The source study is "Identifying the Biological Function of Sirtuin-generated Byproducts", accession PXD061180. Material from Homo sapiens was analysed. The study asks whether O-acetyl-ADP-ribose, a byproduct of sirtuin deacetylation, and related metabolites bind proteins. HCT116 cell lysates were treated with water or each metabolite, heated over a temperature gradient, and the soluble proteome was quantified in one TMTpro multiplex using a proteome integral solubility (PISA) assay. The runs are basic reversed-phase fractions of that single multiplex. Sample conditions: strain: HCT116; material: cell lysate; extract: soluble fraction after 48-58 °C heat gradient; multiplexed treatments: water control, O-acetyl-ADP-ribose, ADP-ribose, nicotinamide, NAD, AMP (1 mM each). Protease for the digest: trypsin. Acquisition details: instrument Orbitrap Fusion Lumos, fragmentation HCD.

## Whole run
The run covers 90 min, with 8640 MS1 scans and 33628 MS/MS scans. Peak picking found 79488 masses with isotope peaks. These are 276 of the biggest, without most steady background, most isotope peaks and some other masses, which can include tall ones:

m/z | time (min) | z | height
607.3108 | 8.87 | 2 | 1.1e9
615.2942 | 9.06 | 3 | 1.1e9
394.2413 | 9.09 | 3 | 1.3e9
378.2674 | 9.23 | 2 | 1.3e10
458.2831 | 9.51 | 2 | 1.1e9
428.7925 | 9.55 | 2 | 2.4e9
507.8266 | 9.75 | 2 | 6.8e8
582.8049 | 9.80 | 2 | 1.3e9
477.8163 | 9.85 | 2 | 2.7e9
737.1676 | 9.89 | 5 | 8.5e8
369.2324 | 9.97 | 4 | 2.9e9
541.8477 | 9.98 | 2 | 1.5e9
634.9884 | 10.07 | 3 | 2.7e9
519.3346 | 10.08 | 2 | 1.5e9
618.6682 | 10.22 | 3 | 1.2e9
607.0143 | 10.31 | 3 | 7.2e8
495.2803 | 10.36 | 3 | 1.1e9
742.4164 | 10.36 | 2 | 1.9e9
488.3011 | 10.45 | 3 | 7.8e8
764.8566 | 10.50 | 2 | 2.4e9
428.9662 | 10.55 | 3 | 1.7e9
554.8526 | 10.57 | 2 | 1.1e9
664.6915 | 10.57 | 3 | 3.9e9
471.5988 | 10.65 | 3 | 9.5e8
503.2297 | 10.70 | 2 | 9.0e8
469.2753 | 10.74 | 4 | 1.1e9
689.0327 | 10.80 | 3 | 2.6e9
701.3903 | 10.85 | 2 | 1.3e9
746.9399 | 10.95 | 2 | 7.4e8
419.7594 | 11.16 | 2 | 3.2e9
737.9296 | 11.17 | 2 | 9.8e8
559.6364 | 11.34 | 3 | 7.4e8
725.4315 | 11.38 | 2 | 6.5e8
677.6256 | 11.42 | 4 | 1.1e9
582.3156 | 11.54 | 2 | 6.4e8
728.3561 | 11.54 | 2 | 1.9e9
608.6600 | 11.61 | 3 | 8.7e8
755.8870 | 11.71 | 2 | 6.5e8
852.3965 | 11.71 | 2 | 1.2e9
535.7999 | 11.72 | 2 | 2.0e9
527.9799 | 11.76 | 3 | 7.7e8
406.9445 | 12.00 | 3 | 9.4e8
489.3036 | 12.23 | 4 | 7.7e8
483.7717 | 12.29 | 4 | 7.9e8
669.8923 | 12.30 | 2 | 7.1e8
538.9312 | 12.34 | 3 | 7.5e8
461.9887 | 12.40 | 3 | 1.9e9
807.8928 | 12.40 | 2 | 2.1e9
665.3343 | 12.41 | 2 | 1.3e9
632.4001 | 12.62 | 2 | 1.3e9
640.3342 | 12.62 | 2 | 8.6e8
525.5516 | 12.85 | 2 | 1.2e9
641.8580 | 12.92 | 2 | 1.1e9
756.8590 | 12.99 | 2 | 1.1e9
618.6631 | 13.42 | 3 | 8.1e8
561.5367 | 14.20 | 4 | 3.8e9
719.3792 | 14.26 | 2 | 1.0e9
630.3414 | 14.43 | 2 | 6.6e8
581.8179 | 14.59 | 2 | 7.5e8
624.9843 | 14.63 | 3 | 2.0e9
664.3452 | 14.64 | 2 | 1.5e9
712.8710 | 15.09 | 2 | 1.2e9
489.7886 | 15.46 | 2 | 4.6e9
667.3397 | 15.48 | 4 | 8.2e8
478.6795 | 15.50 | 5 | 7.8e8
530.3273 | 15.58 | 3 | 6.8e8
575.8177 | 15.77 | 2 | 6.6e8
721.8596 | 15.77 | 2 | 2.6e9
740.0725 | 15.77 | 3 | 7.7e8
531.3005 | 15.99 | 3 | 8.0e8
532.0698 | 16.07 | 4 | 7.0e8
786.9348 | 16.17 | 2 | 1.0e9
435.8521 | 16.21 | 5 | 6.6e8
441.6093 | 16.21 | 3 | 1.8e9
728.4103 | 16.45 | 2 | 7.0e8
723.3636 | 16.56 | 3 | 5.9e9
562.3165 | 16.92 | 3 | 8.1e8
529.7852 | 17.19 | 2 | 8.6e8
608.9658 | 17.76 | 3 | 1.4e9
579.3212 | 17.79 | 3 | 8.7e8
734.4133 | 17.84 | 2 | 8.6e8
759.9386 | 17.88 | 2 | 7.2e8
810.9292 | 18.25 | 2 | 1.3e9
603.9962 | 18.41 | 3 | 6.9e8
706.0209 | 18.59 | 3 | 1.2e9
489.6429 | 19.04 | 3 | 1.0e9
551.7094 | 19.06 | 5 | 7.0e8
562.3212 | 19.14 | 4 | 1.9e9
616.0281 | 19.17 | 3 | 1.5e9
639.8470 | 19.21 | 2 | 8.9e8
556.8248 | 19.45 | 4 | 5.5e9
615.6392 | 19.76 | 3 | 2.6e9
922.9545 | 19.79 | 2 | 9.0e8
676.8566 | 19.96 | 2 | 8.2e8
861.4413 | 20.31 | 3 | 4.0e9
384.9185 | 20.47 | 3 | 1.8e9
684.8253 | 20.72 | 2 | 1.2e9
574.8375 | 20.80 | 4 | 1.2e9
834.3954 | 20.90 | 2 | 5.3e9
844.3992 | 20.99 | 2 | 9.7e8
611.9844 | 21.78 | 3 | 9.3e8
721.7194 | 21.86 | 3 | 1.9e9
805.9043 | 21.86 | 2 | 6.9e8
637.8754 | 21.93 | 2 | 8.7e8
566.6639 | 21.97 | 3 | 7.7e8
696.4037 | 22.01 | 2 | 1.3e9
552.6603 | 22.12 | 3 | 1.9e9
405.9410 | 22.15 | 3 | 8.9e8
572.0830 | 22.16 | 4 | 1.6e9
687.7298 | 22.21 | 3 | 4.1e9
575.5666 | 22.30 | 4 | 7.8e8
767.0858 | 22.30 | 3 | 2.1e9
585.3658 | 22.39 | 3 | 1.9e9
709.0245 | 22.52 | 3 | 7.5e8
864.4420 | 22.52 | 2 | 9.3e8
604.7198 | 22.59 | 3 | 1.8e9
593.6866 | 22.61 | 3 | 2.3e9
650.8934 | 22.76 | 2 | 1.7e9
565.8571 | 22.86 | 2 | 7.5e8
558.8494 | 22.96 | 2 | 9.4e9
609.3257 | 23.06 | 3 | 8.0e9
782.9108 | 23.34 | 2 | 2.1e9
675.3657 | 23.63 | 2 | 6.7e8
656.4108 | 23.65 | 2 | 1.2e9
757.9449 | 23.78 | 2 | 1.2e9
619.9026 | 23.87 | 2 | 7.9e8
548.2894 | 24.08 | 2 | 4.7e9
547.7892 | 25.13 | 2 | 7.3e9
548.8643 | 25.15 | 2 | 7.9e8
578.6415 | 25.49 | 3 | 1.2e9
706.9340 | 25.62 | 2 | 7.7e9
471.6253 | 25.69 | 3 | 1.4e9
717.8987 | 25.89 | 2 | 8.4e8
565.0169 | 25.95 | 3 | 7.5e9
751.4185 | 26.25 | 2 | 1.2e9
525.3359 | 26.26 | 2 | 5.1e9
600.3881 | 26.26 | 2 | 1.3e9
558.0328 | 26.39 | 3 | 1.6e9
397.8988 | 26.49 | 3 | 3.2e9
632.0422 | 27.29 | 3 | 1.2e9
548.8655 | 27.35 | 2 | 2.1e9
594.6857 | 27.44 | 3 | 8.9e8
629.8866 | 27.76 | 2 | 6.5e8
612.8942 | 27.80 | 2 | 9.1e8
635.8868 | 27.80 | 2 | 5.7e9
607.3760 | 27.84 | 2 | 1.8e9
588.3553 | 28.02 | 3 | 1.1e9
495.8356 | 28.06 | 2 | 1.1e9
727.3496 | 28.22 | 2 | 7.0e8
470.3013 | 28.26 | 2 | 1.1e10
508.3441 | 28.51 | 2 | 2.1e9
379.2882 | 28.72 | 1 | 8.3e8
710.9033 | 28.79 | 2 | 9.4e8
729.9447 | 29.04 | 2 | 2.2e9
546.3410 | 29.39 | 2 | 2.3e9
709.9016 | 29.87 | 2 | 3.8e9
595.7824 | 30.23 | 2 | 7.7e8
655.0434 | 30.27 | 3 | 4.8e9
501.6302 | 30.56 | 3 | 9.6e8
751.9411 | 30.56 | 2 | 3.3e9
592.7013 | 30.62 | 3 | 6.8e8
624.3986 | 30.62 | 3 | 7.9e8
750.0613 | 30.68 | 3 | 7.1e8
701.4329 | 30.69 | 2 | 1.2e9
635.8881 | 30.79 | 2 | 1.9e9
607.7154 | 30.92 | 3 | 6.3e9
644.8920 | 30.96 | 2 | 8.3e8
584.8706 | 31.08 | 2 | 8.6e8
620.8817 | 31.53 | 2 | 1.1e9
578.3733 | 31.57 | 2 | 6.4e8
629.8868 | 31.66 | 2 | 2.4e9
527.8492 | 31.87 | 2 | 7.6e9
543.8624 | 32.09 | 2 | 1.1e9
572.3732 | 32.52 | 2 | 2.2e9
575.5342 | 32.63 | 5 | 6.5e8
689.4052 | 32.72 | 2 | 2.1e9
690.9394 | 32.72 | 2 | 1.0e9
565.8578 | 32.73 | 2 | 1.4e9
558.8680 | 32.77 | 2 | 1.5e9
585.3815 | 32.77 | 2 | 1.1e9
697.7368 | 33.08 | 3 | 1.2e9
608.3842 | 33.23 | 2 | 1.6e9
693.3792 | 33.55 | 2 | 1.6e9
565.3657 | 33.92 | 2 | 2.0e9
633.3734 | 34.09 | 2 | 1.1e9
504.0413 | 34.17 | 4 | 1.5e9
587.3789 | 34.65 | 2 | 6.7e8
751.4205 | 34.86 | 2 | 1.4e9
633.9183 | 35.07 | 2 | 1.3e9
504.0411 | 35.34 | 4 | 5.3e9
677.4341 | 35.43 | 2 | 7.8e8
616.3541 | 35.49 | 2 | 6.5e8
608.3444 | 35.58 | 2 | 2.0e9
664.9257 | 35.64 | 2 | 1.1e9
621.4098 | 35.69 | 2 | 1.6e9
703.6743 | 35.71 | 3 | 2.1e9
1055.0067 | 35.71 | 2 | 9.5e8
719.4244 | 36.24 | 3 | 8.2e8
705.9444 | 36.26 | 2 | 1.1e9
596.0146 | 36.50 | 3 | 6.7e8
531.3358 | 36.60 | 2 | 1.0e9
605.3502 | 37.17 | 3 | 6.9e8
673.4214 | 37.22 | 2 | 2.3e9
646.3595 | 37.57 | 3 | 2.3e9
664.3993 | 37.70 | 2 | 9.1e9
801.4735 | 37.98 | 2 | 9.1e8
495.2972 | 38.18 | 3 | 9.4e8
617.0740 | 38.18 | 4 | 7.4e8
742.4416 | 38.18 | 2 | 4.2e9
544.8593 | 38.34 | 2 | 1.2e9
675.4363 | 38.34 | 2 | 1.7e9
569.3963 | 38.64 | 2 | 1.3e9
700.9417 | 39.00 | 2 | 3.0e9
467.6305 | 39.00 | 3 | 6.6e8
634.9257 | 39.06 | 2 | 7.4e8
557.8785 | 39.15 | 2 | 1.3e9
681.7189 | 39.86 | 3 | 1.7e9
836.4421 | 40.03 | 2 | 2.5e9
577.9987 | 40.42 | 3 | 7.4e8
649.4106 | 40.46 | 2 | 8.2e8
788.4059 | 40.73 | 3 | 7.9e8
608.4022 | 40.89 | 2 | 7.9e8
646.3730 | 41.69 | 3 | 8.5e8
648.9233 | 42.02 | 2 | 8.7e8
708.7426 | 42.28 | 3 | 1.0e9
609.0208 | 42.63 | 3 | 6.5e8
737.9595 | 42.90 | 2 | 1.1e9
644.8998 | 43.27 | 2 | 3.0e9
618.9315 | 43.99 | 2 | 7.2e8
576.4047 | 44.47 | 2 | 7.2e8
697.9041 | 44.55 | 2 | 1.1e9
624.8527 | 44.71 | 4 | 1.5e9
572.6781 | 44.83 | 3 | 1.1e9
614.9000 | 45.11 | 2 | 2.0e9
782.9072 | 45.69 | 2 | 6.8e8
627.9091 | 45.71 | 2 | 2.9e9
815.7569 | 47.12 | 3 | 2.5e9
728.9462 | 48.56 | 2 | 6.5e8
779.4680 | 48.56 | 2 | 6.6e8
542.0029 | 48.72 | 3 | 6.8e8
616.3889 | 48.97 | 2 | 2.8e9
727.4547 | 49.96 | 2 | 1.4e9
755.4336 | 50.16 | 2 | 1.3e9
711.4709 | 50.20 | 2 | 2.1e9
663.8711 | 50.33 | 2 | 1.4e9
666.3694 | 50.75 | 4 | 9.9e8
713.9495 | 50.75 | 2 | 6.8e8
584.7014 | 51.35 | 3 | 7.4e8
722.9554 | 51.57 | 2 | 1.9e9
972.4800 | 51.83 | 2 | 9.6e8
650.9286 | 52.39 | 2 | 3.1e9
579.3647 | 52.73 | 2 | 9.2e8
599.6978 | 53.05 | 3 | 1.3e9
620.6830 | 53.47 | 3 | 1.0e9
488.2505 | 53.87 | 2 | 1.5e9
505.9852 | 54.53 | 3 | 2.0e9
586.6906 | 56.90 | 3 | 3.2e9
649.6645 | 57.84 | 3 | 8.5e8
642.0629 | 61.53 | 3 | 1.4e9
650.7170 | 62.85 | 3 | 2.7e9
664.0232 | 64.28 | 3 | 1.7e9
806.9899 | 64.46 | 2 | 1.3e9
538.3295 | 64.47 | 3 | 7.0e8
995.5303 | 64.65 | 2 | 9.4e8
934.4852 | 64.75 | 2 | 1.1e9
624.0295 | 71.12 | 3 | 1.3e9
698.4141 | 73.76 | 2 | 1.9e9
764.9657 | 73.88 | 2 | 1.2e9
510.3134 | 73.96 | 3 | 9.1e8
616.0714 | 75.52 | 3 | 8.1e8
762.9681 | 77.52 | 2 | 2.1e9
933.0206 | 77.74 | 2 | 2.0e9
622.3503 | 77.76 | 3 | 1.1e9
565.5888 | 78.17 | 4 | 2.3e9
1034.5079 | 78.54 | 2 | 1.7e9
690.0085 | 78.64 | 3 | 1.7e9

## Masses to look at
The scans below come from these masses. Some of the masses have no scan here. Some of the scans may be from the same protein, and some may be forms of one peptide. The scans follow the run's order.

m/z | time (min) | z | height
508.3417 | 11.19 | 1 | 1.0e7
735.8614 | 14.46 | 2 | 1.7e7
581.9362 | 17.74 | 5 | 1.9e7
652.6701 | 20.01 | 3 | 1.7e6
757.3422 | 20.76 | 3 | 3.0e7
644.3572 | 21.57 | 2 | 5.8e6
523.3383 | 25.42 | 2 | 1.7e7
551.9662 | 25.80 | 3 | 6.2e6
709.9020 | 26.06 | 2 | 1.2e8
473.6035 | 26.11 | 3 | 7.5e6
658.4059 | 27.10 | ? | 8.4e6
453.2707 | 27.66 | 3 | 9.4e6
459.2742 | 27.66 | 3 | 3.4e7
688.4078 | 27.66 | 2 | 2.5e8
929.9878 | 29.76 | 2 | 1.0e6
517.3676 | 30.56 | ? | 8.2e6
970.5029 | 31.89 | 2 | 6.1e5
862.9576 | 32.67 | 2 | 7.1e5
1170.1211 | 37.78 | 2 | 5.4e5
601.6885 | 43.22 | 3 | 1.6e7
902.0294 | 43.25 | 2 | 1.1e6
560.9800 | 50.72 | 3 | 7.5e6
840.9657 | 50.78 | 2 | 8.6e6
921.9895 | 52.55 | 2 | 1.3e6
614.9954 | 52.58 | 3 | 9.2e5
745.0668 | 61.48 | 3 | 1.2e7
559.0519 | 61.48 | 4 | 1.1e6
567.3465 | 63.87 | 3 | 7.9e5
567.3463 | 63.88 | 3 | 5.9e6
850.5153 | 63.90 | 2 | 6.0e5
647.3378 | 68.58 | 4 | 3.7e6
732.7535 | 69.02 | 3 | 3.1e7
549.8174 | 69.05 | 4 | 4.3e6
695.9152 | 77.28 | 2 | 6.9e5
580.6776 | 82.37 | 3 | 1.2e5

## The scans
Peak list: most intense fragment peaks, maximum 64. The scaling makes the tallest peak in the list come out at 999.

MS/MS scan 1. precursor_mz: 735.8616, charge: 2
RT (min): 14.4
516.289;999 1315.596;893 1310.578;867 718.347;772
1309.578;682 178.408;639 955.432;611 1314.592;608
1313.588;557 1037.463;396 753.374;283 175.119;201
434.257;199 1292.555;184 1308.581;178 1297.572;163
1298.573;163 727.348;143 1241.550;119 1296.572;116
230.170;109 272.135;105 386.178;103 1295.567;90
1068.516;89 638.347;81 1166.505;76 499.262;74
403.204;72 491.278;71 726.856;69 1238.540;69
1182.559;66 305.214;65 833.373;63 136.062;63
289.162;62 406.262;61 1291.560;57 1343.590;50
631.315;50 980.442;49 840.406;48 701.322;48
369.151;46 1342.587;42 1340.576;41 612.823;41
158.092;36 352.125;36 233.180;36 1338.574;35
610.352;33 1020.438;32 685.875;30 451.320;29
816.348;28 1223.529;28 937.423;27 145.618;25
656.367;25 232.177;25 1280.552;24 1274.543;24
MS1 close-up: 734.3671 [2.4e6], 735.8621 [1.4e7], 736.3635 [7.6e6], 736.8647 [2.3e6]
Annotated peaks:
y1 175.119
y2 289.162
y3 403.204
y4 516.289
y5 631.315
y6 718.347
y7 833.373
y8 980.442
y9 1037.463
b1 434.257
b2 491.278
b3 638.347
b4 753.374
b5 840.406
b6 955.432
b7 1068.516
b8 1182.559
y1-NH3 158.092
y2-NH3 272.135
y3-NH3 386.178
y4-NH3 499.262
y6-NH3 701.322
y7-NH3 816.348
y9-NH3 1020.438
b6-H2O 937.423
a1 406.262
a3 610.352
parent-H2O 2+ 726.856
parent-NH3 2+ 727.348
tag ion 305.214
Best candidate: (tmtpro)-EGFDSDINNR
Confidence: 0.99
From: Elongator complex protein 5 (ELP5, Q8TE02)

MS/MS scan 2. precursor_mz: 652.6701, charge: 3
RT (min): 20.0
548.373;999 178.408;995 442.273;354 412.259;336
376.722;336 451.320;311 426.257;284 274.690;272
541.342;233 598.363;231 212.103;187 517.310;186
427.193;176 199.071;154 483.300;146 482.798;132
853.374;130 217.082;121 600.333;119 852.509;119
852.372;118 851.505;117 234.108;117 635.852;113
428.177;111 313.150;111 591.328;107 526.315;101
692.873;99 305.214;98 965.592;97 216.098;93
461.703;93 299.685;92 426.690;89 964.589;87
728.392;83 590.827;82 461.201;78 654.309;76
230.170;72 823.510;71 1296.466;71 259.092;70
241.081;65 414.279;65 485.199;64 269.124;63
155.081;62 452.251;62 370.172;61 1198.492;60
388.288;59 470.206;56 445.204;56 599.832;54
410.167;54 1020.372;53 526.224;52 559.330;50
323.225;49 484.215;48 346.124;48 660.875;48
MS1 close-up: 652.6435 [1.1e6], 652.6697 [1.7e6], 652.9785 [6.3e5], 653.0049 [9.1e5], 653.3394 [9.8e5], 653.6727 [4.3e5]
Annotated peaks:
y2 234.108
y4 445.204
b1 442.273
b2 541.342
b3 598.363
b3 2+ 299.685
b5 2+ 376.722
b6 851.505
b6 2+ 426.257
b7 964.589
b7 2+ 482.798
b8 2+ 526.315
b9 2+ 599.832
y2-H2O 216.098
y2-NH3 217.082
y4-H2O 427.193
y4-NH3 428.177
y5-H2O 484.215
y5-NH3 485.199
b8-H2O 2+ 517.310
b9-H2O 2+ 590.827
a1 414.279
a6 823.510
internal GPG 212.103
internal GPN 269.124
internal PNT 313.150
internal GPNT 370.172
tag ion 305.214
b7 2+ 13C 483.300
b9-H2O 2+ 13C 591.328
b6 13C 852.509
b7 13C 965.592
Best candidate: (tmtpro)-HVGPGVLSM(ox)ANAGPNTN
Confidence: 0.99
From: Peptidyl-prolyl cis-trans isomerase F, mitochondrial (PPIF, P30405)

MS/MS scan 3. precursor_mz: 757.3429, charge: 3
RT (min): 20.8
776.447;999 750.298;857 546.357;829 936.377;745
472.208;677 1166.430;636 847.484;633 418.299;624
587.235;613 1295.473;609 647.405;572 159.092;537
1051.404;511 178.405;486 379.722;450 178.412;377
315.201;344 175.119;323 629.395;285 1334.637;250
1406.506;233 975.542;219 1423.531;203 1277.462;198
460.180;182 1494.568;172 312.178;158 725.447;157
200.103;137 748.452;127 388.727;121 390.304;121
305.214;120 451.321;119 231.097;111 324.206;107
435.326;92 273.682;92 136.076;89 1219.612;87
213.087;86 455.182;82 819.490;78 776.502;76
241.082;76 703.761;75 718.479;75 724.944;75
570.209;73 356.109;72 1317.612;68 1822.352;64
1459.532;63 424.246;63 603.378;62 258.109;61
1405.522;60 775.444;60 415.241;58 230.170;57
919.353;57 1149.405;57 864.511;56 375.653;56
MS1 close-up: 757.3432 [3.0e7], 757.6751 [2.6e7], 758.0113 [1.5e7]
Annotated peaks:
y1 175.119
y2 312.178
y3 472.208
y4 587.235
y5 750.298
y5 2+ 375.653
y6 936.377
y7 1051.404
y8 1166.430
y9 1295.473
y10 1423.531
y11 1494.568
b1 418.299
b2 546.357
b3 647.405
b4 776.447
b5 847.484
b6 975.542
b8 1219.612
b9 1334.637
y3-NH3 455.182
y4-NH3 570.209
y6-NH3 919.353
y6-NH3 2+ 460.180
y8-NH3 1149.405
y9-H2O 1277.462
y10-H2O 1405.522
y10-NH3 1406.506
y10-NH3 2+ 703.761
b3-H2O 629.395
b9-NH3 1317.612
a1 390.304
a4 748.452
a5 819.490
internal AQ 200.103
internal TE-H2O 213.087
internal TE 231.097
internal QE 258.109
immonium Y 136.076
immonium W 159.092
tag ion 305.214
Best candidate: (tmtpro)-LQTEAQEDDWYDC(cam)HR
Confidence: 0.99
From: Probable ATP-dependent RNA helicase DDX20 (DDX20, Q9UHI6)

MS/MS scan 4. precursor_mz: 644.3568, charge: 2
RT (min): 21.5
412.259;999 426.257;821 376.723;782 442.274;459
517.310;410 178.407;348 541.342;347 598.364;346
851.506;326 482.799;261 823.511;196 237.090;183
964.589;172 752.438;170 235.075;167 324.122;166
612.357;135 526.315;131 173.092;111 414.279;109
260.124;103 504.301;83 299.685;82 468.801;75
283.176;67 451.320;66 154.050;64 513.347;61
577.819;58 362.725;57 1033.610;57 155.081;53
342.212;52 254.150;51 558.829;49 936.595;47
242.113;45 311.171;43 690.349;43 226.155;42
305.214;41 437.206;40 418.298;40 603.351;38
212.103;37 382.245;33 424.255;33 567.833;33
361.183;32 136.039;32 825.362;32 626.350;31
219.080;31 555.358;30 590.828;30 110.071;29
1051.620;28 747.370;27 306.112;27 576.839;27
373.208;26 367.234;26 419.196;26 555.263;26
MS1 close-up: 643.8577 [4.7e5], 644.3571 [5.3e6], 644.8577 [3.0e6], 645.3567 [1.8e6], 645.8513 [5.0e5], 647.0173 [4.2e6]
Compared with scan 2, this peptide measures about 668.29 Da lighter. Shared peaks include that scan's b2, b3, b5 2+, b6, b6 2+, b7, b7 2+ and b8 2+.
Annotated peaks:
y2 237.090
y3 324.122
y4 437.206
y7 690.349
y8 747.370
b1 442.274
b2 541.342
b3 598.364
b5 752.438
b5 2+ 376.723
b6 851.506
b6 2+ 426.257
b7 964.589
b7 2+ 482.799
b8 1051.620
b8 2+ 526.315
y2-CH4SO 173.092
y2-H2O 219.080
y3-CH4SO 260.124
y3-H2O 306.112
y4-CH4SO 373.208
y4-H2O 419.196
y7-CH4SO 626.350
b8-H2O 1033.610
b8-H2O 2+ 517.310
b9-H2O 2+ 590.828
a1 414.279
a2 513.347
a6 823.511
a7 936.595
parent-CH4SO 2+ 612.357
internal GP 155.081
internal GPG 212.103
internal SM(ox) 235.075
internal VGP 254.150
internal VGPG 311.171
internal PGVL 367.234
immonium H 110.071
tag ion 305.214
Best candidate: (tmtpro)-HVGPGVLSM(ox)A
Confidence: 0.99
From: Peptidyl-prolyl cis-trans isomerase F, mitochondrial (PPIF, P30405)

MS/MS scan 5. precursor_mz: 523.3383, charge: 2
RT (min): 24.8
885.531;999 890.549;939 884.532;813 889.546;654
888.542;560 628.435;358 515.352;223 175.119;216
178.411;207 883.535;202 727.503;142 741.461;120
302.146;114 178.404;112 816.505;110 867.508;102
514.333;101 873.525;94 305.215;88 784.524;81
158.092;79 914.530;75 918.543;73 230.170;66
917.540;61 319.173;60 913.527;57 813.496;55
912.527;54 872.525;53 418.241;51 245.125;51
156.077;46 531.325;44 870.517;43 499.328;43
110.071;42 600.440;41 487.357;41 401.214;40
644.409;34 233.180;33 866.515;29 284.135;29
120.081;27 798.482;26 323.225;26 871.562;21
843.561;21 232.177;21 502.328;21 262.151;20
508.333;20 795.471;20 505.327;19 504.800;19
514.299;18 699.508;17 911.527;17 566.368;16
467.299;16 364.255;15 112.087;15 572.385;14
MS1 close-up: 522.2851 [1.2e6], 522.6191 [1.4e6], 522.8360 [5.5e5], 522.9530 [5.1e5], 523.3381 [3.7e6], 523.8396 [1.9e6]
Annotated peaks:
y1 175.119
y2 262.151
y3 319.173
y4 418.241
y5 531.325
y6 644.409
b2 515.352
b3 628.435
b4 727.503
b5 784.524
b6 871.562
y1-NH3 158.092
y2-NH3 245.125
y3-NH3 302.146
y4-NH3 401.214
y5-NH3 514.299
a2 487.357
a3 600.440
a4 699.508
a6 843.561
parent-H2O 2+ 514.333
immonium R-NH3 112.087
tag ion 305.215
Best candidate: (tmtpro)-PLLVGSR
Confidence: 0.99
From: Geranylgeranyl transferase type-2 subunit alpha (RABGGTA, Q92696)

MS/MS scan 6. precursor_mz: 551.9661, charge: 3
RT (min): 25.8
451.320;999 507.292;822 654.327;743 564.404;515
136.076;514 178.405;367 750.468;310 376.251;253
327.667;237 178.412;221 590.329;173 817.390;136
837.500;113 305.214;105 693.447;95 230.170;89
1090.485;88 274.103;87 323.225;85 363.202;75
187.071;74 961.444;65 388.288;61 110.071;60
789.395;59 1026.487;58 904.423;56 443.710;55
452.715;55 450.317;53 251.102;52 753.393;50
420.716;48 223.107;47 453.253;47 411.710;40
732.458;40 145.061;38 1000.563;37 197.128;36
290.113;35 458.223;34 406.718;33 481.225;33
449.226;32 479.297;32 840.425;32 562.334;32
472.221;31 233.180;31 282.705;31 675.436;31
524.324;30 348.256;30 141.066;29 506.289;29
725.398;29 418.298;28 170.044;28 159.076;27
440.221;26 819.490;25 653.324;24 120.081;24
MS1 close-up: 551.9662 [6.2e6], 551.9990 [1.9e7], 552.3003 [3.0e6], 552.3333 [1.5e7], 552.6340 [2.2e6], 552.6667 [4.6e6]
Annotated peaks:
y1 451.320
y2 564.404
y2 2+ 282.705
y3 693.447
y4 750.468
y5 837.500
y6 1000.563
b1 376.251
b2 507.292
b3 654.327
b4 817.390
b5 904.423
b6 961.444
b7 1090.485
y3-H2O 675.436
y4-H2O 732.458
y5-H2O 819.490
b3-CH4SO 590.329
b4-CH4SO 753.393
b5-CH4SO 840.425
b7-CH4SO 1026.487
a1 348.256
a2 479.297
a4 789.395
internal SG 145.061
internal GE-CO 159.076
internal GE 187.071
internal YS-CO 223.107
internal YS 251.102
internal SGE 274.103
immonium Y 136.076
tag ion 305.214
Best candidate: (tmtpro)-AMM(ox)YSGELK(tmtpro)
Confidence: 0.99
From: Inosine-5'-monophosphate dehydrogenase 2 (IMPDH2, P12268)

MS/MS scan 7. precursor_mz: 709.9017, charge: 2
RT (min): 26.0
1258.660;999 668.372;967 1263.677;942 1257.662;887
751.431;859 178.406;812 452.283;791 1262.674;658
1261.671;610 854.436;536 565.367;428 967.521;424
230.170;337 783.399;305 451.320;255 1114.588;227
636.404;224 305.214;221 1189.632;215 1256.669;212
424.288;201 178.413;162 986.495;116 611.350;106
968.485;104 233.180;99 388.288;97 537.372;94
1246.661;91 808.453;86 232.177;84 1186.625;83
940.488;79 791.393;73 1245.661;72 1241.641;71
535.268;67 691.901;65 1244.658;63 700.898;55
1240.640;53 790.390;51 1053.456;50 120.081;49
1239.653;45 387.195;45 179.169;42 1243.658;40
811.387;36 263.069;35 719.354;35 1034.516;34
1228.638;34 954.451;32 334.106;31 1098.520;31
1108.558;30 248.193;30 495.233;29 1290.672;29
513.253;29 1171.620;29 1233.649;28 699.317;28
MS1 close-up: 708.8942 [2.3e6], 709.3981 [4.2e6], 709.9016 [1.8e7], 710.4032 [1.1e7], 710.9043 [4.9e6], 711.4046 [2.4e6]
Annotated peaks:
y1 451.320
y2 611.350
y3 668.372
y4 783.399
y5 854.436
y6 967.521
b1 452.283
b2 565.367
b3 636.404
b4 751.431
b5 808.453
b6 968.485
a1 424.288
a2 537.372
a6 940.488
parent-H2O 2+ 700.898
immonium F 120.081
tag ion 305.214
Best candidate: (tmtpro)-FIADGC(cam)K(tmtpro)
Confidence: 0.99
From: BAR/IMD domain-containing adapter protein 2-like 1 (BAIAP2L1, Q9UHR4)

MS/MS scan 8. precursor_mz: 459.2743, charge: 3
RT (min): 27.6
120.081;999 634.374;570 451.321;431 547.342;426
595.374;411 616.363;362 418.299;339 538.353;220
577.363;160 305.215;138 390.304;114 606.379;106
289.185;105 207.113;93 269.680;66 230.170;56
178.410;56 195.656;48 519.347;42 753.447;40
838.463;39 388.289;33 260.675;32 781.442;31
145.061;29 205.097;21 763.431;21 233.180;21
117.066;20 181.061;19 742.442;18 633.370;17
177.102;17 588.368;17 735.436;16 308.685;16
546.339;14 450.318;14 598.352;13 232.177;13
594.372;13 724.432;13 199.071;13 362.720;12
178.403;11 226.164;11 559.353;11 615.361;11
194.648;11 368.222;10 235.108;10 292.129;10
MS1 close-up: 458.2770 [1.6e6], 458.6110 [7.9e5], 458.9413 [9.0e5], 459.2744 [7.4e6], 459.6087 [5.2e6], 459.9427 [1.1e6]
Annotated peaks:
y1 451.321
y1 2+ 226.164
y2 538.353
y2 2+ 269.680
y3 595.374
y4 742.442
b1 418.299
b2 547.342
b3 634.374
b4 781.442
b5 838.463
y2-H2O 2+ 260.675
y3-H2O 577.363
y3-H2O 2+ 289.185
y4-H2O 724.432
y4-H2O 2+ 362.720
b3-H2O 616.363
b4-H2O 763.431
a1 390.304
a2 519.347
a3 606.379
a4 753.447
internal GS-CO 117.066
internal GS 145.061
internal FG-CO 177.102
internal FG 205.097
internal SF-CO 207.113
internal SF 235.108
internal SFG 292.129
immonium F 120.081
tag ion 305.215
Best candidate: (tmtpro)-IESFGSK(tmtpro)
Confidence: 0.99
From: Peptidyl-prolyl cis-trans isomerase F, mitochondrial (PPIF, P30405)

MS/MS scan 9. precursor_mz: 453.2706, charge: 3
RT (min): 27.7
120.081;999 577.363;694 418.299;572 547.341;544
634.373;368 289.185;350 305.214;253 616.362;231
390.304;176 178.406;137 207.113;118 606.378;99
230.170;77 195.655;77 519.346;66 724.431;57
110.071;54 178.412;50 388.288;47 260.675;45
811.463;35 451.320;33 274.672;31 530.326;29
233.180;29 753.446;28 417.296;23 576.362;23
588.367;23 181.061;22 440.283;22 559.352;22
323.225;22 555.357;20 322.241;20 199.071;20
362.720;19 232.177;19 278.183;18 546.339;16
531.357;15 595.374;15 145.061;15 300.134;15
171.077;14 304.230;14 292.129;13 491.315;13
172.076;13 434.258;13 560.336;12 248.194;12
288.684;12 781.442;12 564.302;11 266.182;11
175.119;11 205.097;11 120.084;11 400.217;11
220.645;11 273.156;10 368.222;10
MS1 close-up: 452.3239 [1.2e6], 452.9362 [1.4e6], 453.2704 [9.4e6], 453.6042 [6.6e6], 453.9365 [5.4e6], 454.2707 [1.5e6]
Against scan 8, this peptide measures about 18.01 Da lighter. The peaks in common include scan 8's b1, b2, b3, b4 and y1. Shifted by that mass, divided by the ion's charge: that scan's y2 2+ to 260.675, y3 to 577.363, y4 to 724.431.
Annotated peaks:
y1 451.320
y2 2+ 260.675
y3 577.363
y3 2+ 289.185
y4 724.431
y4 2+ 362.720
y5 811.463
b1 418.299
b2 547.341
b3 634.373
b4 781.442
y3-H2O 559.352
y3-NH3 560.336
b3-H2O 616.362
a1 390.304
a2 519.346
a3 606.378
a4 753.446
internal FG 205.097
internal SFG 292.129
immonium F 120.081
tag ion 305.214
Best candidate: (tmtpro)-IESFGS(-h2o)K(tmtpro)
Confidence: 0.90
From: Peptidyl-prolyl cis-trans isomerase F, mitochondrial (PPIF, P30405)

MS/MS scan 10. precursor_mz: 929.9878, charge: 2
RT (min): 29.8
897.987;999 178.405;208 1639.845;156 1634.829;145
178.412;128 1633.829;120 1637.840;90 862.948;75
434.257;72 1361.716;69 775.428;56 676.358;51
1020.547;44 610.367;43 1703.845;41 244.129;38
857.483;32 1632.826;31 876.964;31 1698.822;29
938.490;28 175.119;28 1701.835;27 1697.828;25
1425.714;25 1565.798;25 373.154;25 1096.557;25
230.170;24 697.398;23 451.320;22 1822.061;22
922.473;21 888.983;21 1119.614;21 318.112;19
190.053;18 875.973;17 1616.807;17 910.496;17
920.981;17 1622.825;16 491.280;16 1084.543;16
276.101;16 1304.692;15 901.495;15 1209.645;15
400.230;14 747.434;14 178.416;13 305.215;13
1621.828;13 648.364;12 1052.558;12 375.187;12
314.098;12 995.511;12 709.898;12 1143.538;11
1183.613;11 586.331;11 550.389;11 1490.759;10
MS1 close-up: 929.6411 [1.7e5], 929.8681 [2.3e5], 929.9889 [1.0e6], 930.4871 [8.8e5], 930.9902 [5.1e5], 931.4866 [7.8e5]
Annotated peaks:
y1 175.119
y10 1084.543
y11 1183.613
y14 1425.714
b1 434.257
b2 491.280
b4 676.358
b5 775.428
b6 938.490
b7 995.511
b8 1096.557
b9 1209.645
y6-CH4SO 586.331
y9-CH4SO 857.483
y10-CH4SO 1020.547
y11-CH4SO 1119.614
y13-CH4SO 1304.692
y14-CH4SO 1361.716
b13-H2O 1565.798
a4 648.364
a5 747.434
a6 910.496
parent-CH4SO 2+ 897.987
parent-H2O 2+ 920.981
tag ion 305.215
Best candidate: (tmtpro)-EGGQVYGTLGGM(ox)LTR
Confidence: 0.90
From: Proteasome subunit beta type-9 (PSMB9, P28065)

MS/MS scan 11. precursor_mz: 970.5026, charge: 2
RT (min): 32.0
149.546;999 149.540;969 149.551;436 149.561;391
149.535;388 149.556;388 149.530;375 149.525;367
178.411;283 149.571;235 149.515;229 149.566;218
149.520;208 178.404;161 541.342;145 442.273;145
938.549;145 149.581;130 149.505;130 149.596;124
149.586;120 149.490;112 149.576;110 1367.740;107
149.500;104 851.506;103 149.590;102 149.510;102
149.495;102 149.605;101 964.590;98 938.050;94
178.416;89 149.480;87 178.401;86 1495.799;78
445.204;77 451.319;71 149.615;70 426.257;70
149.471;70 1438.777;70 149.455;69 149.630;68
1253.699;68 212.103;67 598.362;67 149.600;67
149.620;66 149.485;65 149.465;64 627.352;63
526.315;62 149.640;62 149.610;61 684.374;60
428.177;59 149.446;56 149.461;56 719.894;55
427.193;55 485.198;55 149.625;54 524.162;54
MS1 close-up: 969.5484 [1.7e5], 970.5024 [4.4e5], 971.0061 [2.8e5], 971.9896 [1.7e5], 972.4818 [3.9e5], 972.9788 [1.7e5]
Relative to scan 2, this peptide measures about 16.00 Da lighter. Recurring here: scan 2's b1, b2, b3, b6, b7, b8 2+ and y4.
Annotated peaks:
y4 445.204
b1 442.273
b2 541.342
b3 598.362
b6 851.506
b7 964.590
b8 2+ 526.315
b10 1253.699
b10 2+ 627.352
b11 1367.740
b11 2+ 684.374
b12 1438.777
b12 2+ 719.894
b13 1495.799
y4-H2O 427.193
y4-NH3 428.177
y5-NH3 485.198
Best candidate: (tmtpro)-HVGPGVLSMANAGPNTN
Confidence: 0.90
From: Peptidyl-prolyl cis-trans isomerase F, mitochondrial (PPIF, P30405)

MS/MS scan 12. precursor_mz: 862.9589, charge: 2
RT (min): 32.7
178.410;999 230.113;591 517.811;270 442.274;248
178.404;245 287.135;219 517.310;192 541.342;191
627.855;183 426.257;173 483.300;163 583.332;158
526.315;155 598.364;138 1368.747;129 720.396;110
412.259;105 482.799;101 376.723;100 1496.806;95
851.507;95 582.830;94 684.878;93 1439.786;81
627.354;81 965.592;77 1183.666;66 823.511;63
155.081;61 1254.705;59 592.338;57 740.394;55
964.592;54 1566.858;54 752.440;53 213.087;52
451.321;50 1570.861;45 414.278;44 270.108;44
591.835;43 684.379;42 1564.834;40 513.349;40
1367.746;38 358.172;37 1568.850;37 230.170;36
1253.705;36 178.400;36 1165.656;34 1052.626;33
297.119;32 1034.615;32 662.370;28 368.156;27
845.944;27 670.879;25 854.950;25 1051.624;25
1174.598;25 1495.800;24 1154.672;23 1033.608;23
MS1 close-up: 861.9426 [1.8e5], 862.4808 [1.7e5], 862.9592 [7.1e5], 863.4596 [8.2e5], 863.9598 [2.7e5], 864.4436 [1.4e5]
Against scan 11, the neutral mass is about 215.09 Da lighter. Recurring here: that scan's b6, b7, b8 2+, b10, b10 2+, b11, b11 2+ and b13. Shifted by that mass: scan 11's y4 to 230.113 (y2 here).
Annotated peaks:
y2 230.113
y3 287.135
y4 358.172
b1 442.274
b2 541.342
b3 598.364
b5 752.440
b6 851.507
b7 964.592
b7 2+ 482.799
b8 1051.624
b8 2+ 526.315
b9 2+ 591.835
b10 1253.705
b10 2+ 627.354
b11 1367.746
b11 2+ 684.379
b13 1495.800
y2-NH3 213.087
y3-NH3 270.108
b8-H2O 1033.608
b8-H2O 2+ 517.310
b9-H2O 2+ 582.830
a1 414.278
a2 513.349
a6 823.511
internal GP 155.081
b9 2+ 13C 592.338
Best candidate: (tmtpro)-HVGPGVLSMANAGPN
Confidence: 0.99
From: Peptidyl-prolyl cis-trans isomerase F, mitochondrial (PPIF, P30405)

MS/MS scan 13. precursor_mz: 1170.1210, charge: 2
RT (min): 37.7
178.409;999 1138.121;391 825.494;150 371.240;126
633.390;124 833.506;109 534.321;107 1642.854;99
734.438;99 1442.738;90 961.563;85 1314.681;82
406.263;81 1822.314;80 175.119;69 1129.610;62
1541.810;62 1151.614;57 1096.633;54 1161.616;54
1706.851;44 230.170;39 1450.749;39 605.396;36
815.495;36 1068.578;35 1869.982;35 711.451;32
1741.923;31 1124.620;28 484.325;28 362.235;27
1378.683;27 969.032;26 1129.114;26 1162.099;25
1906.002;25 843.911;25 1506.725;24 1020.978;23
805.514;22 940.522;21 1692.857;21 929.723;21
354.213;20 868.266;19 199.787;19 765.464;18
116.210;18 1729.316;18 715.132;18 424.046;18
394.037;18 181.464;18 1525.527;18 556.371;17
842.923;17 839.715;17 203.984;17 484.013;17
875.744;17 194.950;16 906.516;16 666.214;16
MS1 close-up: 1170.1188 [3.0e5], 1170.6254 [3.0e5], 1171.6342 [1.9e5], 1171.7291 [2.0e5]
Annotated peaks:
y1 175.119
y3 371.240
y4 484.325
y7 711.451
y8 825.494
y9 940.522
y10 1068.578
y12 1378.683
y13 1506.725
y15 1706.851
b1 406.263
b2 534.321
b3 633.390
b4 734.438
b5 833.506
b6 961.563
b7 1124.620
y3-NH3 354.213
y11-CH4SO 1151.614
y12-CH4SO 1314.681
y13-CH4SO 1442.738
y14-CH4SO 1541.810
y15-CH4SO 1642.854
y16-CH4SO 1741.923
y17-CH4SO 1869.982
b5-H2O 815.495
b10-CH4SO 1450.749
b13-CH4SO 1692.857
a3 605.396
a5 805.514
a7 1096.633
parent-CH4SO 2+ 1138.121
parent-NH3 2+ 1161.616
Best candidate: (tmtpro)-TQVTVQYM(ox)QDNGAVIPVR
Confidence: 0.99
From: S-adenosylmethionine synthase isoform type-1 (MAT1A, Q00266)

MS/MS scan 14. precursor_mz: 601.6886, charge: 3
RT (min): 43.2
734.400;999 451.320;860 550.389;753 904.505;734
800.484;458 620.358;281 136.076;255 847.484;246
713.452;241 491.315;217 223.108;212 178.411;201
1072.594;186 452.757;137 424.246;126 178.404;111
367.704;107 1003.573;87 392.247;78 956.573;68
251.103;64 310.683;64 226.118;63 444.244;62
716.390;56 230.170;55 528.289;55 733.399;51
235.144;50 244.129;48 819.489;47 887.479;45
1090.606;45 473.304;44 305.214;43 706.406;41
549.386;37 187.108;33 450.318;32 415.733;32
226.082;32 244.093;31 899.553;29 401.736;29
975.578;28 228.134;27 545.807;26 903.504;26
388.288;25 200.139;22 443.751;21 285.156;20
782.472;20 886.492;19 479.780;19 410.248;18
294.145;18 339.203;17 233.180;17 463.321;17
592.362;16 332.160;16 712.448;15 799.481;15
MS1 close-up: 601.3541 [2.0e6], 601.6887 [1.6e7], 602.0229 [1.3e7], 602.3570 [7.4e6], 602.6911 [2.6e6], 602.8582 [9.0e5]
Annotated peaks:
y1 451.320
y2 550.389
y3 713.452
y4 800.484
y5 899.553
y6 956.573
y10 2+ 706.406
b1 392.247
b2 491.315
b3 620.358
b4 734.400
b5 847.484
b6 904.505
b7 1003.573
b8 1090.606
y4-H2O 782.472
b2-H2O 473.304
b4-H2O 716.390
b6-H2O 886.492
b6-NH3 887.479
b8-H2O 1072.594
a2 463.321
a5 819.489
a7 975.578
internal VS 187.108
internal NL-CO 200.139
internal SY-CO 223.108
internal EN-H2O 226.082
internal GVS-H2O 226.118
internal NL 228.134
internal EN 244.093
internal GVS 244.129
internal SY 251.103
internal NLG 285.156
immonium Y 136.076
tag ion 305.214
Best candidate: (tmtpro)-SVENLGVSYVK(tmtpro)
Confidence: 0.99
From: DNA primase large subunit (PRIM2, P49643)

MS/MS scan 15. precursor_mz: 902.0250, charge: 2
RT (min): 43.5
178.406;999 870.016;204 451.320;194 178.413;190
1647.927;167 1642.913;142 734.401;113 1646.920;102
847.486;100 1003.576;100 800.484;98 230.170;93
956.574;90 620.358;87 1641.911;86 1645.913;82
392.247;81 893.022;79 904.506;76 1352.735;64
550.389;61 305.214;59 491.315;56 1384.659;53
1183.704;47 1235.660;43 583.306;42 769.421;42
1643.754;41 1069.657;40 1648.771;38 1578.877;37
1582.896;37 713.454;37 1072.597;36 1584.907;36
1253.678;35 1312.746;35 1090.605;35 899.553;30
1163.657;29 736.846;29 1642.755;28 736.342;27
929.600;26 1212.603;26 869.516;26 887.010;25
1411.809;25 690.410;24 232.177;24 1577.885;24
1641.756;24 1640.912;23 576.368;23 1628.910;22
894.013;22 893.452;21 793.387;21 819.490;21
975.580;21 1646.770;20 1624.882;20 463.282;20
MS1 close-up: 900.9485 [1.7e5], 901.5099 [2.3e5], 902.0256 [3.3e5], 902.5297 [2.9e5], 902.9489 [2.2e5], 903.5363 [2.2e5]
Same neutral mass as scan 14, in a different charge state and at about the same time. Recurring here: that scan's b7, b8, y1, y2, y3, y4, y5 and y6.
Annotated peaks:
y1 451.320
y2 550.389
y3 713.454
y4 800.484
y5 899.553
y6 956.574
y7 1069.657
y8 1183.704
y9 1312.746
y10 1411.809
b1 392.247
b2 491.315
b3 620.358
b4 734.401
b5 847.486
b6 904.506
b7 1003.576
b8 1090.605
b9 1253.678
b10 1352.735
b8-H2O 1072.597
b9-H2O 1235.660
a5 819.490
a7 975.580
parent-H2O 2+ 893.022
tag ion 305.214
Best candidate: (tmtpro)-SVENLGVSYVK(tmtpro)
Confidence: 0.99
From: DNA primase large subunit (PRIM2, P49643)

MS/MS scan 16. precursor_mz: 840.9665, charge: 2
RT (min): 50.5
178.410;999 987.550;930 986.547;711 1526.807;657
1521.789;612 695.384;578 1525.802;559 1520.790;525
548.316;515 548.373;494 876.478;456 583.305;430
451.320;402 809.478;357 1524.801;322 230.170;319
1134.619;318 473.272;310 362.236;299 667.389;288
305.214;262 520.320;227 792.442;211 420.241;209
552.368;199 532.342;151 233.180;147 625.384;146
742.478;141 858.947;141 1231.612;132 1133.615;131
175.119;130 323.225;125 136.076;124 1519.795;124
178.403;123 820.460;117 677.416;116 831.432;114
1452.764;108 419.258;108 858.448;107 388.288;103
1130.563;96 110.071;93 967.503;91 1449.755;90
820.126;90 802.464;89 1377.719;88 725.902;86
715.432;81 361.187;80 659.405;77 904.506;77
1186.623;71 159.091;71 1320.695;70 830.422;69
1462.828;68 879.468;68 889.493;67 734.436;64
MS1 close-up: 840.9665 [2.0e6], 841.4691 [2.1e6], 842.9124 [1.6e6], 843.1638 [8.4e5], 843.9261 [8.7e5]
Annotated peaks:
y1 451.320
y2 552.368
y3 715.432
y4 802.464
y5 889.493
y6 986.547
y7 1133.615
b1 362.236
b2 548.316
b3 695.384
b4 792.442
b5 879.468
a2 520.320
a3 667.389
immonium Y 136.076
immonium W 159.091
tag ion 305.214
Best candidate: (tmtpro)-GWFPSSYTK(tmtpro)
Confidence: 0.99
From: BAR/IMD domain-containing adapter protein 2-like 1 (BAIAP2L1, Q9UHR4)

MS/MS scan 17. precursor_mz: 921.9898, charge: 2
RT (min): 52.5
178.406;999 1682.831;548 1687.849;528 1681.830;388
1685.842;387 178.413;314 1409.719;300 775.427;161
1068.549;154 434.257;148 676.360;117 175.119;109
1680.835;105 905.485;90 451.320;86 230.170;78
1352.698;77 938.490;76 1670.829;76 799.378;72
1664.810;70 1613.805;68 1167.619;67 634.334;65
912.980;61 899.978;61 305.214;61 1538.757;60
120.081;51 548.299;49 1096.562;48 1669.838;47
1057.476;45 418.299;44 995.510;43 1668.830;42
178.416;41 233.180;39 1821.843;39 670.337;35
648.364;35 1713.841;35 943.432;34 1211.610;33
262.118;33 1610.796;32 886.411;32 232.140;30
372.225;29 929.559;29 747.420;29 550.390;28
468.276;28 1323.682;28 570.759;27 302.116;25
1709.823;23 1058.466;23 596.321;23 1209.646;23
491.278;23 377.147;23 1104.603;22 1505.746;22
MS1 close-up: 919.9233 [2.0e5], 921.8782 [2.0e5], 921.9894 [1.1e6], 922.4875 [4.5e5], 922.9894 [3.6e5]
Compared with scan 10, this peptide measures about 16.00 Da lighter. Recurring here: scan 10's b2, b4, b5, b6, b7, b8, b9 and y1. Shifted by that mass: scan 10's y10 to 1068.549, y11 to 1167.619, y14 to 1409.719.
Annotated peaks:
y1 175.119
y6 634.334
y7 747.420
y9 905.485
y10 1068.549
y11 1167.619
y13 1352.698
y14 1409.719
b1 434.257
b2 491.278
b3 548.299
b4 676.360
b5 775.427
b6 938.490
b7 995.510
b8 1096.562
b9 1209.646
b11 1323.682
y3-NH3 372.225
a4 648.364
parent-H2O 2+ 912.980
tag ion 305.214
Best candidate: (tmtpro)-EGGQVYGTLGGMLTR
Confidence: 0.99
From: Proteasome subunit beta type-9 (PSMB9, P28065)

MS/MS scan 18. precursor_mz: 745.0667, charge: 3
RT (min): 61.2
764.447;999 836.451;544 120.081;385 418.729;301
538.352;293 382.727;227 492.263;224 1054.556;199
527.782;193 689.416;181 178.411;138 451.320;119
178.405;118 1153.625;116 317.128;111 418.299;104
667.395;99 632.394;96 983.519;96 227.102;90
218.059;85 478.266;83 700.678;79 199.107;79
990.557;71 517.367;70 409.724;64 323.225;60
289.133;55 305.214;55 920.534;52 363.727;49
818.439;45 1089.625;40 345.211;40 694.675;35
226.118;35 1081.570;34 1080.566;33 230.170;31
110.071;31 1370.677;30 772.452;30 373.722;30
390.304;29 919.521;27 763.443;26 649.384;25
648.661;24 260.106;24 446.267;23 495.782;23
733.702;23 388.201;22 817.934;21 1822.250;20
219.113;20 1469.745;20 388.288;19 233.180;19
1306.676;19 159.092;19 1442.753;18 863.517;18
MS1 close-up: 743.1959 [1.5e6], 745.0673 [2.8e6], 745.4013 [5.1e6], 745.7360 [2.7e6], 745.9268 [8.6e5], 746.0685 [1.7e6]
Annotated peaks:
y1 451.320
y2 538.352
y3 667.395
y4 764.447
y4 2+ 382.727
y5 863.517
y6 920.534
y7 1080.566
b1 418.299
b2 517.367
b3 632.394
b4 689.416
b5 836.451
b6 983.519
b7 1054.556
b8 1153.625
b10 1370.677
b11 1469.745
y3-H2O 649.384
y4-H2O 2+ 373.722
b5-CH4SO 772.452
b5-H2O 818.439
b6-CH4SO 919.521
b7-CH4SO 990.557
b8-CH4SO 1089.625
b10-CH4SO 1306.676
a1 390.304
internal PE-CO 199.107
internal C(cam)G 218.059
internal FA 219.113
internal PE 227.102
internal VC(cam) 260.106
internal VC(cam)G 317.128
immonium F 120.081
tag ion 305.214
y7 13C 1081.570
Best candidate: (tmtpro)-IVDGM(ox)FAVC(cam)GVPESK(tmtpro)
Confidence: 0.99
From: Histidine--tRNA ligase, mitochondrial (HARS2, P49590)

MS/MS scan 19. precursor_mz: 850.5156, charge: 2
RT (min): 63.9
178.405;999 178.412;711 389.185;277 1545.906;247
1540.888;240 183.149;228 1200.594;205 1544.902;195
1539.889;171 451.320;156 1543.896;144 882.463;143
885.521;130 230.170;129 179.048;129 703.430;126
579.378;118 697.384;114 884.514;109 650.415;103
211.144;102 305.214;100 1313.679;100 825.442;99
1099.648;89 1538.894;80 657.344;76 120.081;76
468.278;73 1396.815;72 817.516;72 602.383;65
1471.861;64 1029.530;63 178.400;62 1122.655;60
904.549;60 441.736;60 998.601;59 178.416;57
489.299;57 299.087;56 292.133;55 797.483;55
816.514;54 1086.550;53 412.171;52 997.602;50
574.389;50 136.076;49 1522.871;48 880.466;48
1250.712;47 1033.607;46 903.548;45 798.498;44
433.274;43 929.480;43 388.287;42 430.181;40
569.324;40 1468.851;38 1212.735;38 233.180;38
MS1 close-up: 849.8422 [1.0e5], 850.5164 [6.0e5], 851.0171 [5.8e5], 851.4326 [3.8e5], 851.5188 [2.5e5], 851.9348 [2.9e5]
Annotated peaks:
y1 451.320
y2 579.378
y3 650.415
y4 797.483
y5 884.514
y6 997.602
b2 489.299
b3 602.383
b4 703.430
b5 816.514
b6 903.548
b5-H2O 798.498
a3 574.389
immonium F 120.081
tag ion 305.214
y6 13C 998.601
Best candidate: (tmtpro)-PSLTISFAQK(tmtpro)
Confidence: 0.99
From: TBC1 domain family member 2A (TBC1D2, Q9BYX2)

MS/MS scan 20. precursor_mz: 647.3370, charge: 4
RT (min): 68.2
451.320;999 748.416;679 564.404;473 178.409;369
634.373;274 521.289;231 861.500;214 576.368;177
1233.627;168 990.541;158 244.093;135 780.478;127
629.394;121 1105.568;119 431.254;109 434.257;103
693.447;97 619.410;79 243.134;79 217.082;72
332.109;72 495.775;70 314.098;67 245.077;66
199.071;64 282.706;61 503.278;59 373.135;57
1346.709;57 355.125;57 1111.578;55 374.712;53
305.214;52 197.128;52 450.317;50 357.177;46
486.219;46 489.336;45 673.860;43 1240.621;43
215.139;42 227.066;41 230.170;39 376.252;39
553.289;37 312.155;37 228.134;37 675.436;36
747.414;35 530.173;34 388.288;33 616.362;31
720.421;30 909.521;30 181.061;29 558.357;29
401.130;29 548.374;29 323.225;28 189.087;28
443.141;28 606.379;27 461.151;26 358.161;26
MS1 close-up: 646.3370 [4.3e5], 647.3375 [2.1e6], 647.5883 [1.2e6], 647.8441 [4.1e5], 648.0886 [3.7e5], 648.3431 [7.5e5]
Annotated peaks:
y1 451.320
y2 564.404
y2 2+ 282.706
y3 693.447
y4 780.478
y5 909.521
y7 1111.578
y8 1240.621
b1 434.257
b2 521.289
b3 634.373
b4 748.416
b5 861.500
b6 990.541
b7 1105.568
b8 1233.627
b9 1346.709
y3-H2O 675.436
b2-H2O 503.278
b3-H2O 616.362
a3 606.379
a4 720.421
internal ES-CO 189.087
internal ES-H2O 199.071
internal LE-CO 215.139
internal ES 217.082
internal ED-H2O 227.066
internal LN 228.134
internal LE 243.134
internal DQ 244.093
internal ED 245.077
internal ESD-H2O 314.098
internal ESD 332.109
internal EDQ-H2O 355.125
internal NLE 357.177
internal LED 358.161
internal EDQ 373.135
internal ESDE 461.151
internal LEDQ 486.219
tag ion 305.214
Best candidate: (tmtpro)-ESLNLEDQIESDESELK(tmtpro)
Confidence: 0.99
From: Kinetochore protein Nuf2 (NUF2, Q9BZD4)

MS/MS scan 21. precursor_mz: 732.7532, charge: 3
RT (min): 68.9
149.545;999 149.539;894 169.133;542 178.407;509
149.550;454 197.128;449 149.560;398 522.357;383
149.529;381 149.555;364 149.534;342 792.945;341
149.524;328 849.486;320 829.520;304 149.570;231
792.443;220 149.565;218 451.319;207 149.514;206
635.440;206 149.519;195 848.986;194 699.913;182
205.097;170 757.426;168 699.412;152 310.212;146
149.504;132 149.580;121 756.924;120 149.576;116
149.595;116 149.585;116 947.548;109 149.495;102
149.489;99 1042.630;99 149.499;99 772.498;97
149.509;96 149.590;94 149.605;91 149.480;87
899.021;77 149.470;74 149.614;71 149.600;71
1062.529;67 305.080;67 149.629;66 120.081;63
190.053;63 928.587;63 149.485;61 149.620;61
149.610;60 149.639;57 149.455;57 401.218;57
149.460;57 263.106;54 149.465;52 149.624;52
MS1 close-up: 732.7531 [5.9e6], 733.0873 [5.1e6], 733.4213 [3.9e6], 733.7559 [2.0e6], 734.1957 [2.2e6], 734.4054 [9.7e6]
Annotated peaks:
y1 451.319
y2 522.357
y3 635.440
y4 772.498
y5 829.520
y6 928.587
y7 1042.630
y11 2+ 699.412
y12 2+ 756.924
y13 2+ 792.443
y14 2+ 848.986
b2 205.097
b4 401.218
immonium F 120.081
y11 2+ 13C 699.913
y12 2+ 13C 757.426
y13 2+ 13C 792.945
y14 2+ 13C 849.486
Best candidate: FGVPVIADGGIQNVGHIAK(tmtpro)
Confidence: 0.99
From: Inosine-5'-monophosphate dehydrogenase 2 (IMPDH2, P12268)

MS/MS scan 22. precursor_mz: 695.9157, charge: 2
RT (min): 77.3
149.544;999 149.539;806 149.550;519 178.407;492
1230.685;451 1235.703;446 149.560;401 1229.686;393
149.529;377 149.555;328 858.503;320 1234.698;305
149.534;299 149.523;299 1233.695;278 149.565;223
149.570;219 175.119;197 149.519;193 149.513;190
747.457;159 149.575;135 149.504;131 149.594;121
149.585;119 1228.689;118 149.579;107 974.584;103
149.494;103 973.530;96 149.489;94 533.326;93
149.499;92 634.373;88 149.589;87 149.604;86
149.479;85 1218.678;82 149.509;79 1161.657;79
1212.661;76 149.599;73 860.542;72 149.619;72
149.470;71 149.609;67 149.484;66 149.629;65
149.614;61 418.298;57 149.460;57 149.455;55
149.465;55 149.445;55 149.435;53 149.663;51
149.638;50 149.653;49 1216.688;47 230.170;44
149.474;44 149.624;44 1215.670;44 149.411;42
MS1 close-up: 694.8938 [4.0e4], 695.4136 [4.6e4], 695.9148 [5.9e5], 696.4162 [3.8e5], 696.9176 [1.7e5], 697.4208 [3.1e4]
Annotated peaks:
y1 175.119
y7 858.503
y8 973.530
b1 418.298
b2 533.326
b3 634.373
b4 747.457
b5 860.542
b6 974.584
Best candidate: (tmtpro)-LDTILNLER
Confidence: 0.90
From: Endoplasmic reticulum membrane sensor NFE2L1 (NFE2L1, Q14494)

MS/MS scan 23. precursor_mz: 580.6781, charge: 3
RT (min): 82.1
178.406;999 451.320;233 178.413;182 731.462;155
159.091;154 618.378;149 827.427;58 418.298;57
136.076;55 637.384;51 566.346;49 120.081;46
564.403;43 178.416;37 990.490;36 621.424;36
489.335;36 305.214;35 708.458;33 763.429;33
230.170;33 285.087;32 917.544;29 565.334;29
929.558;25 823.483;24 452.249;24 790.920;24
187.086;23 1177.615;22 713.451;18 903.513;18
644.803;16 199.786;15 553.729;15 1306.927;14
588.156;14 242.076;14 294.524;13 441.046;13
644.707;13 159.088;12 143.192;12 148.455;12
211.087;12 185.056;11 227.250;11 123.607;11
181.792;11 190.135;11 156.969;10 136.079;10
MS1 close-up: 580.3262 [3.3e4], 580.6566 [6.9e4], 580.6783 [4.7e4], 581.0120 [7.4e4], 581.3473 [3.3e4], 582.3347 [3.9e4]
Annotated peaks:
y1 451.320
y2 564.403
y3 621.424
y4 708.458
y5 823.483
b1 418.298
b2 489.335
b3 618.378
b4 731.462
b5 917.544
b4-H2O 713.451
immonium W 159.091
tag ion 305.214
Best candidate: (tmtpro)-IAELWDSGIK(tmtpro)
Confidence: 0.99
From: Histidine--tRNA ligase, mitochondrial (HARS2, P49590)

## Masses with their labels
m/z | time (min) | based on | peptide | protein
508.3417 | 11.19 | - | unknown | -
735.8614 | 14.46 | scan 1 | (tmtpro)-EGFDSDINNR | ELP5
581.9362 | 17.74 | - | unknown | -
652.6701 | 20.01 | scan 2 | (tmtpro)-HVGPGVLSM(ox)ANAGPNTN | PPIF
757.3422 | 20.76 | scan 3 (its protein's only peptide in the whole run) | (tmtpro)-LQTEAQEDDWYDC(cam)HR | DDX20 (rests on one peptide)
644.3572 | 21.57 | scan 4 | (tmtpro)-HVGPGVLSM(ox)A | PPIF
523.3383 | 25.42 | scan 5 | (tmtpro)-PLLVGSR | RABGGTA
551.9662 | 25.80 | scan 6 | (tmtpro)-AMM(ox)YSGELK(tmtpro) | IMPDH2
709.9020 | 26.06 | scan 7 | (tmtpro)-FIADGC(cam)K(tmtpro) | BAIAP2L1
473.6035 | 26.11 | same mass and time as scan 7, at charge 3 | (tmtpro)-FIADGC(cam)K(tmtpro) | BAIAP2L1
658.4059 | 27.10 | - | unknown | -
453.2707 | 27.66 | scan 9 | (tmtpro)-IESFGS(-h2o)K(tmtpro) | PPIF
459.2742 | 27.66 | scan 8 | (tmtpro)-IESFGSK(tmtpro) | PPIF
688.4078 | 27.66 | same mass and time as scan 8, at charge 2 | (tmtpro)-IESFGSK(tmtpro) | PPIF
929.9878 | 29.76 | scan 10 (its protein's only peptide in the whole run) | (tmtpro)-EGGQVYGTLGGM(ox)LTR | PSMB9 (rests on one peptide)
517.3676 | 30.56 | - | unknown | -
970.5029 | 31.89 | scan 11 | (tmtpro)-HVGPGVLSMANAGPNTN | PPIF
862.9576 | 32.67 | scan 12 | (tmtpro)-HVGPGVLSMANAGPN | PPIF
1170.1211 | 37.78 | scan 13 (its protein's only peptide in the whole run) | (tmtpro)-TQVTVQYM(ox)QDNGAVIPVR | MAT1A (rests on one peptide)
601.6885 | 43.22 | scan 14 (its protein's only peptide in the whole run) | (tmtpro)-SVENLGVSYVK(tmtpro) | PRIM2 (rests on one peptide)
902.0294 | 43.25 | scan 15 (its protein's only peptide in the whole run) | (tmtpro)-SVENLGVSYVK(tmtpro) | PRIM2 (rests on one peptide)
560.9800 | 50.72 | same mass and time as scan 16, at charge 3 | (tmtpro)-GWFPSSYTK(tmtpro) | BAIAP2L1
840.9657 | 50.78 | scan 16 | (tmtpro)-GWFPSSYTK(tmtpro) | BAIAP2L1
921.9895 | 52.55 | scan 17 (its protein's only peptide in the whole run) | (tmtpro)-EGGQVYGTLGGMLTR | PSMB9 (rests on one peptide)
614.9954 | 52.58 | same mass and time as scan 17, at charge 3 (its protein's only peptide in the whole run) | (tmtpro)-EGGQVYGTLGGMLTR | PSMB9 (rests on one peptide)
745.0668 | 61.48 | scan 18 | (tmtpro)-IVDGM(ox)FAVC(cam)GVPESK(tmtpro) | HARS2
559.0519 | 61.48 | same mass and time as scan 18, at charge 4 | (tmtpro)-IVDGM(ox)FAVC(cam)GVPESK(tmtpro) | HARS2
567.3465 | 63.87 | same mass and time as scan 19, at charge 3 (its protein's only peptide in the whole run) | (tmtpro)-PSLTISFAQK(tmtpro) | TBC1D2 (rests on one peptide)
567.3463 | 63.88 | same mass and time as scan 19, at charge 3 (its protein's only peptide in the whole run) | (tmtpro)-PSLTISFAQK(tmtpro) | TBC1D2 (rests on one peptide)
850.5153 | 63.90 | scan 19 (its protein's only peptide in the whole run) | (tmtpro)-PSLTISFAQK(tmtpro) | TBC1D2 (rests on one peptide)
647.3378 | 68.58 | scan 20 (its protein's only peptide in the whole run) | (tmtpro)-ESLNLEDQIESDESELK(tmtpro) | NUF2 (rests on one peptide)
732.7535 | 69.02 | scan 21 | FGVPVIADGGIQNVGHIAK(tmtpro) | IMPDH2
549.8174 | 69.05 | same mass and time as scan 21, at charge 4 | FGVPVIADGGIQNVGHIAK(tmtpro) | IMPDH2
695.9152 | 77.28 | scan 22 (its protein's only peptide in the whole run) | (tmtpro)-LDTILNLER | NFE2L1 (rests on one peptide)
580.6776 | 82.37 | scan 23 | (tmtpro)-IAELWDSGIK(tmtpro) | HARS2

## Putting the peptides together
- Scans 2, 4, 8, 9, 11 and 12: 4 peptides of Peptidyl-prolyl cis-trans isomerase F, mitochondrial (PPIF, P30405). These scans cover residues 134-150 and 184-190 of its 207 residues.
- Scans 6 and 21: 2 peptides of Inosine-5'-monophosphate dehydrogenase 2 (IMPDH2, P12268). These scans cover residues 357-375 and 481-489 of its 514 residues.
- Scans 7 and 16: 2 peptides of BAR/IMD domain-containing adapter protein 2-like 1 (BAIAP2L1, Q9UHR4). These scans cover residues 177-183 and 390-398 of its 511 residues.
- Scans 18 and 23: 2 peptides of Histidine--tRNA ligase, mitochondrial (HARS2, P49590). These scans cover residues 217-231 and 429-438 of its 506 residues.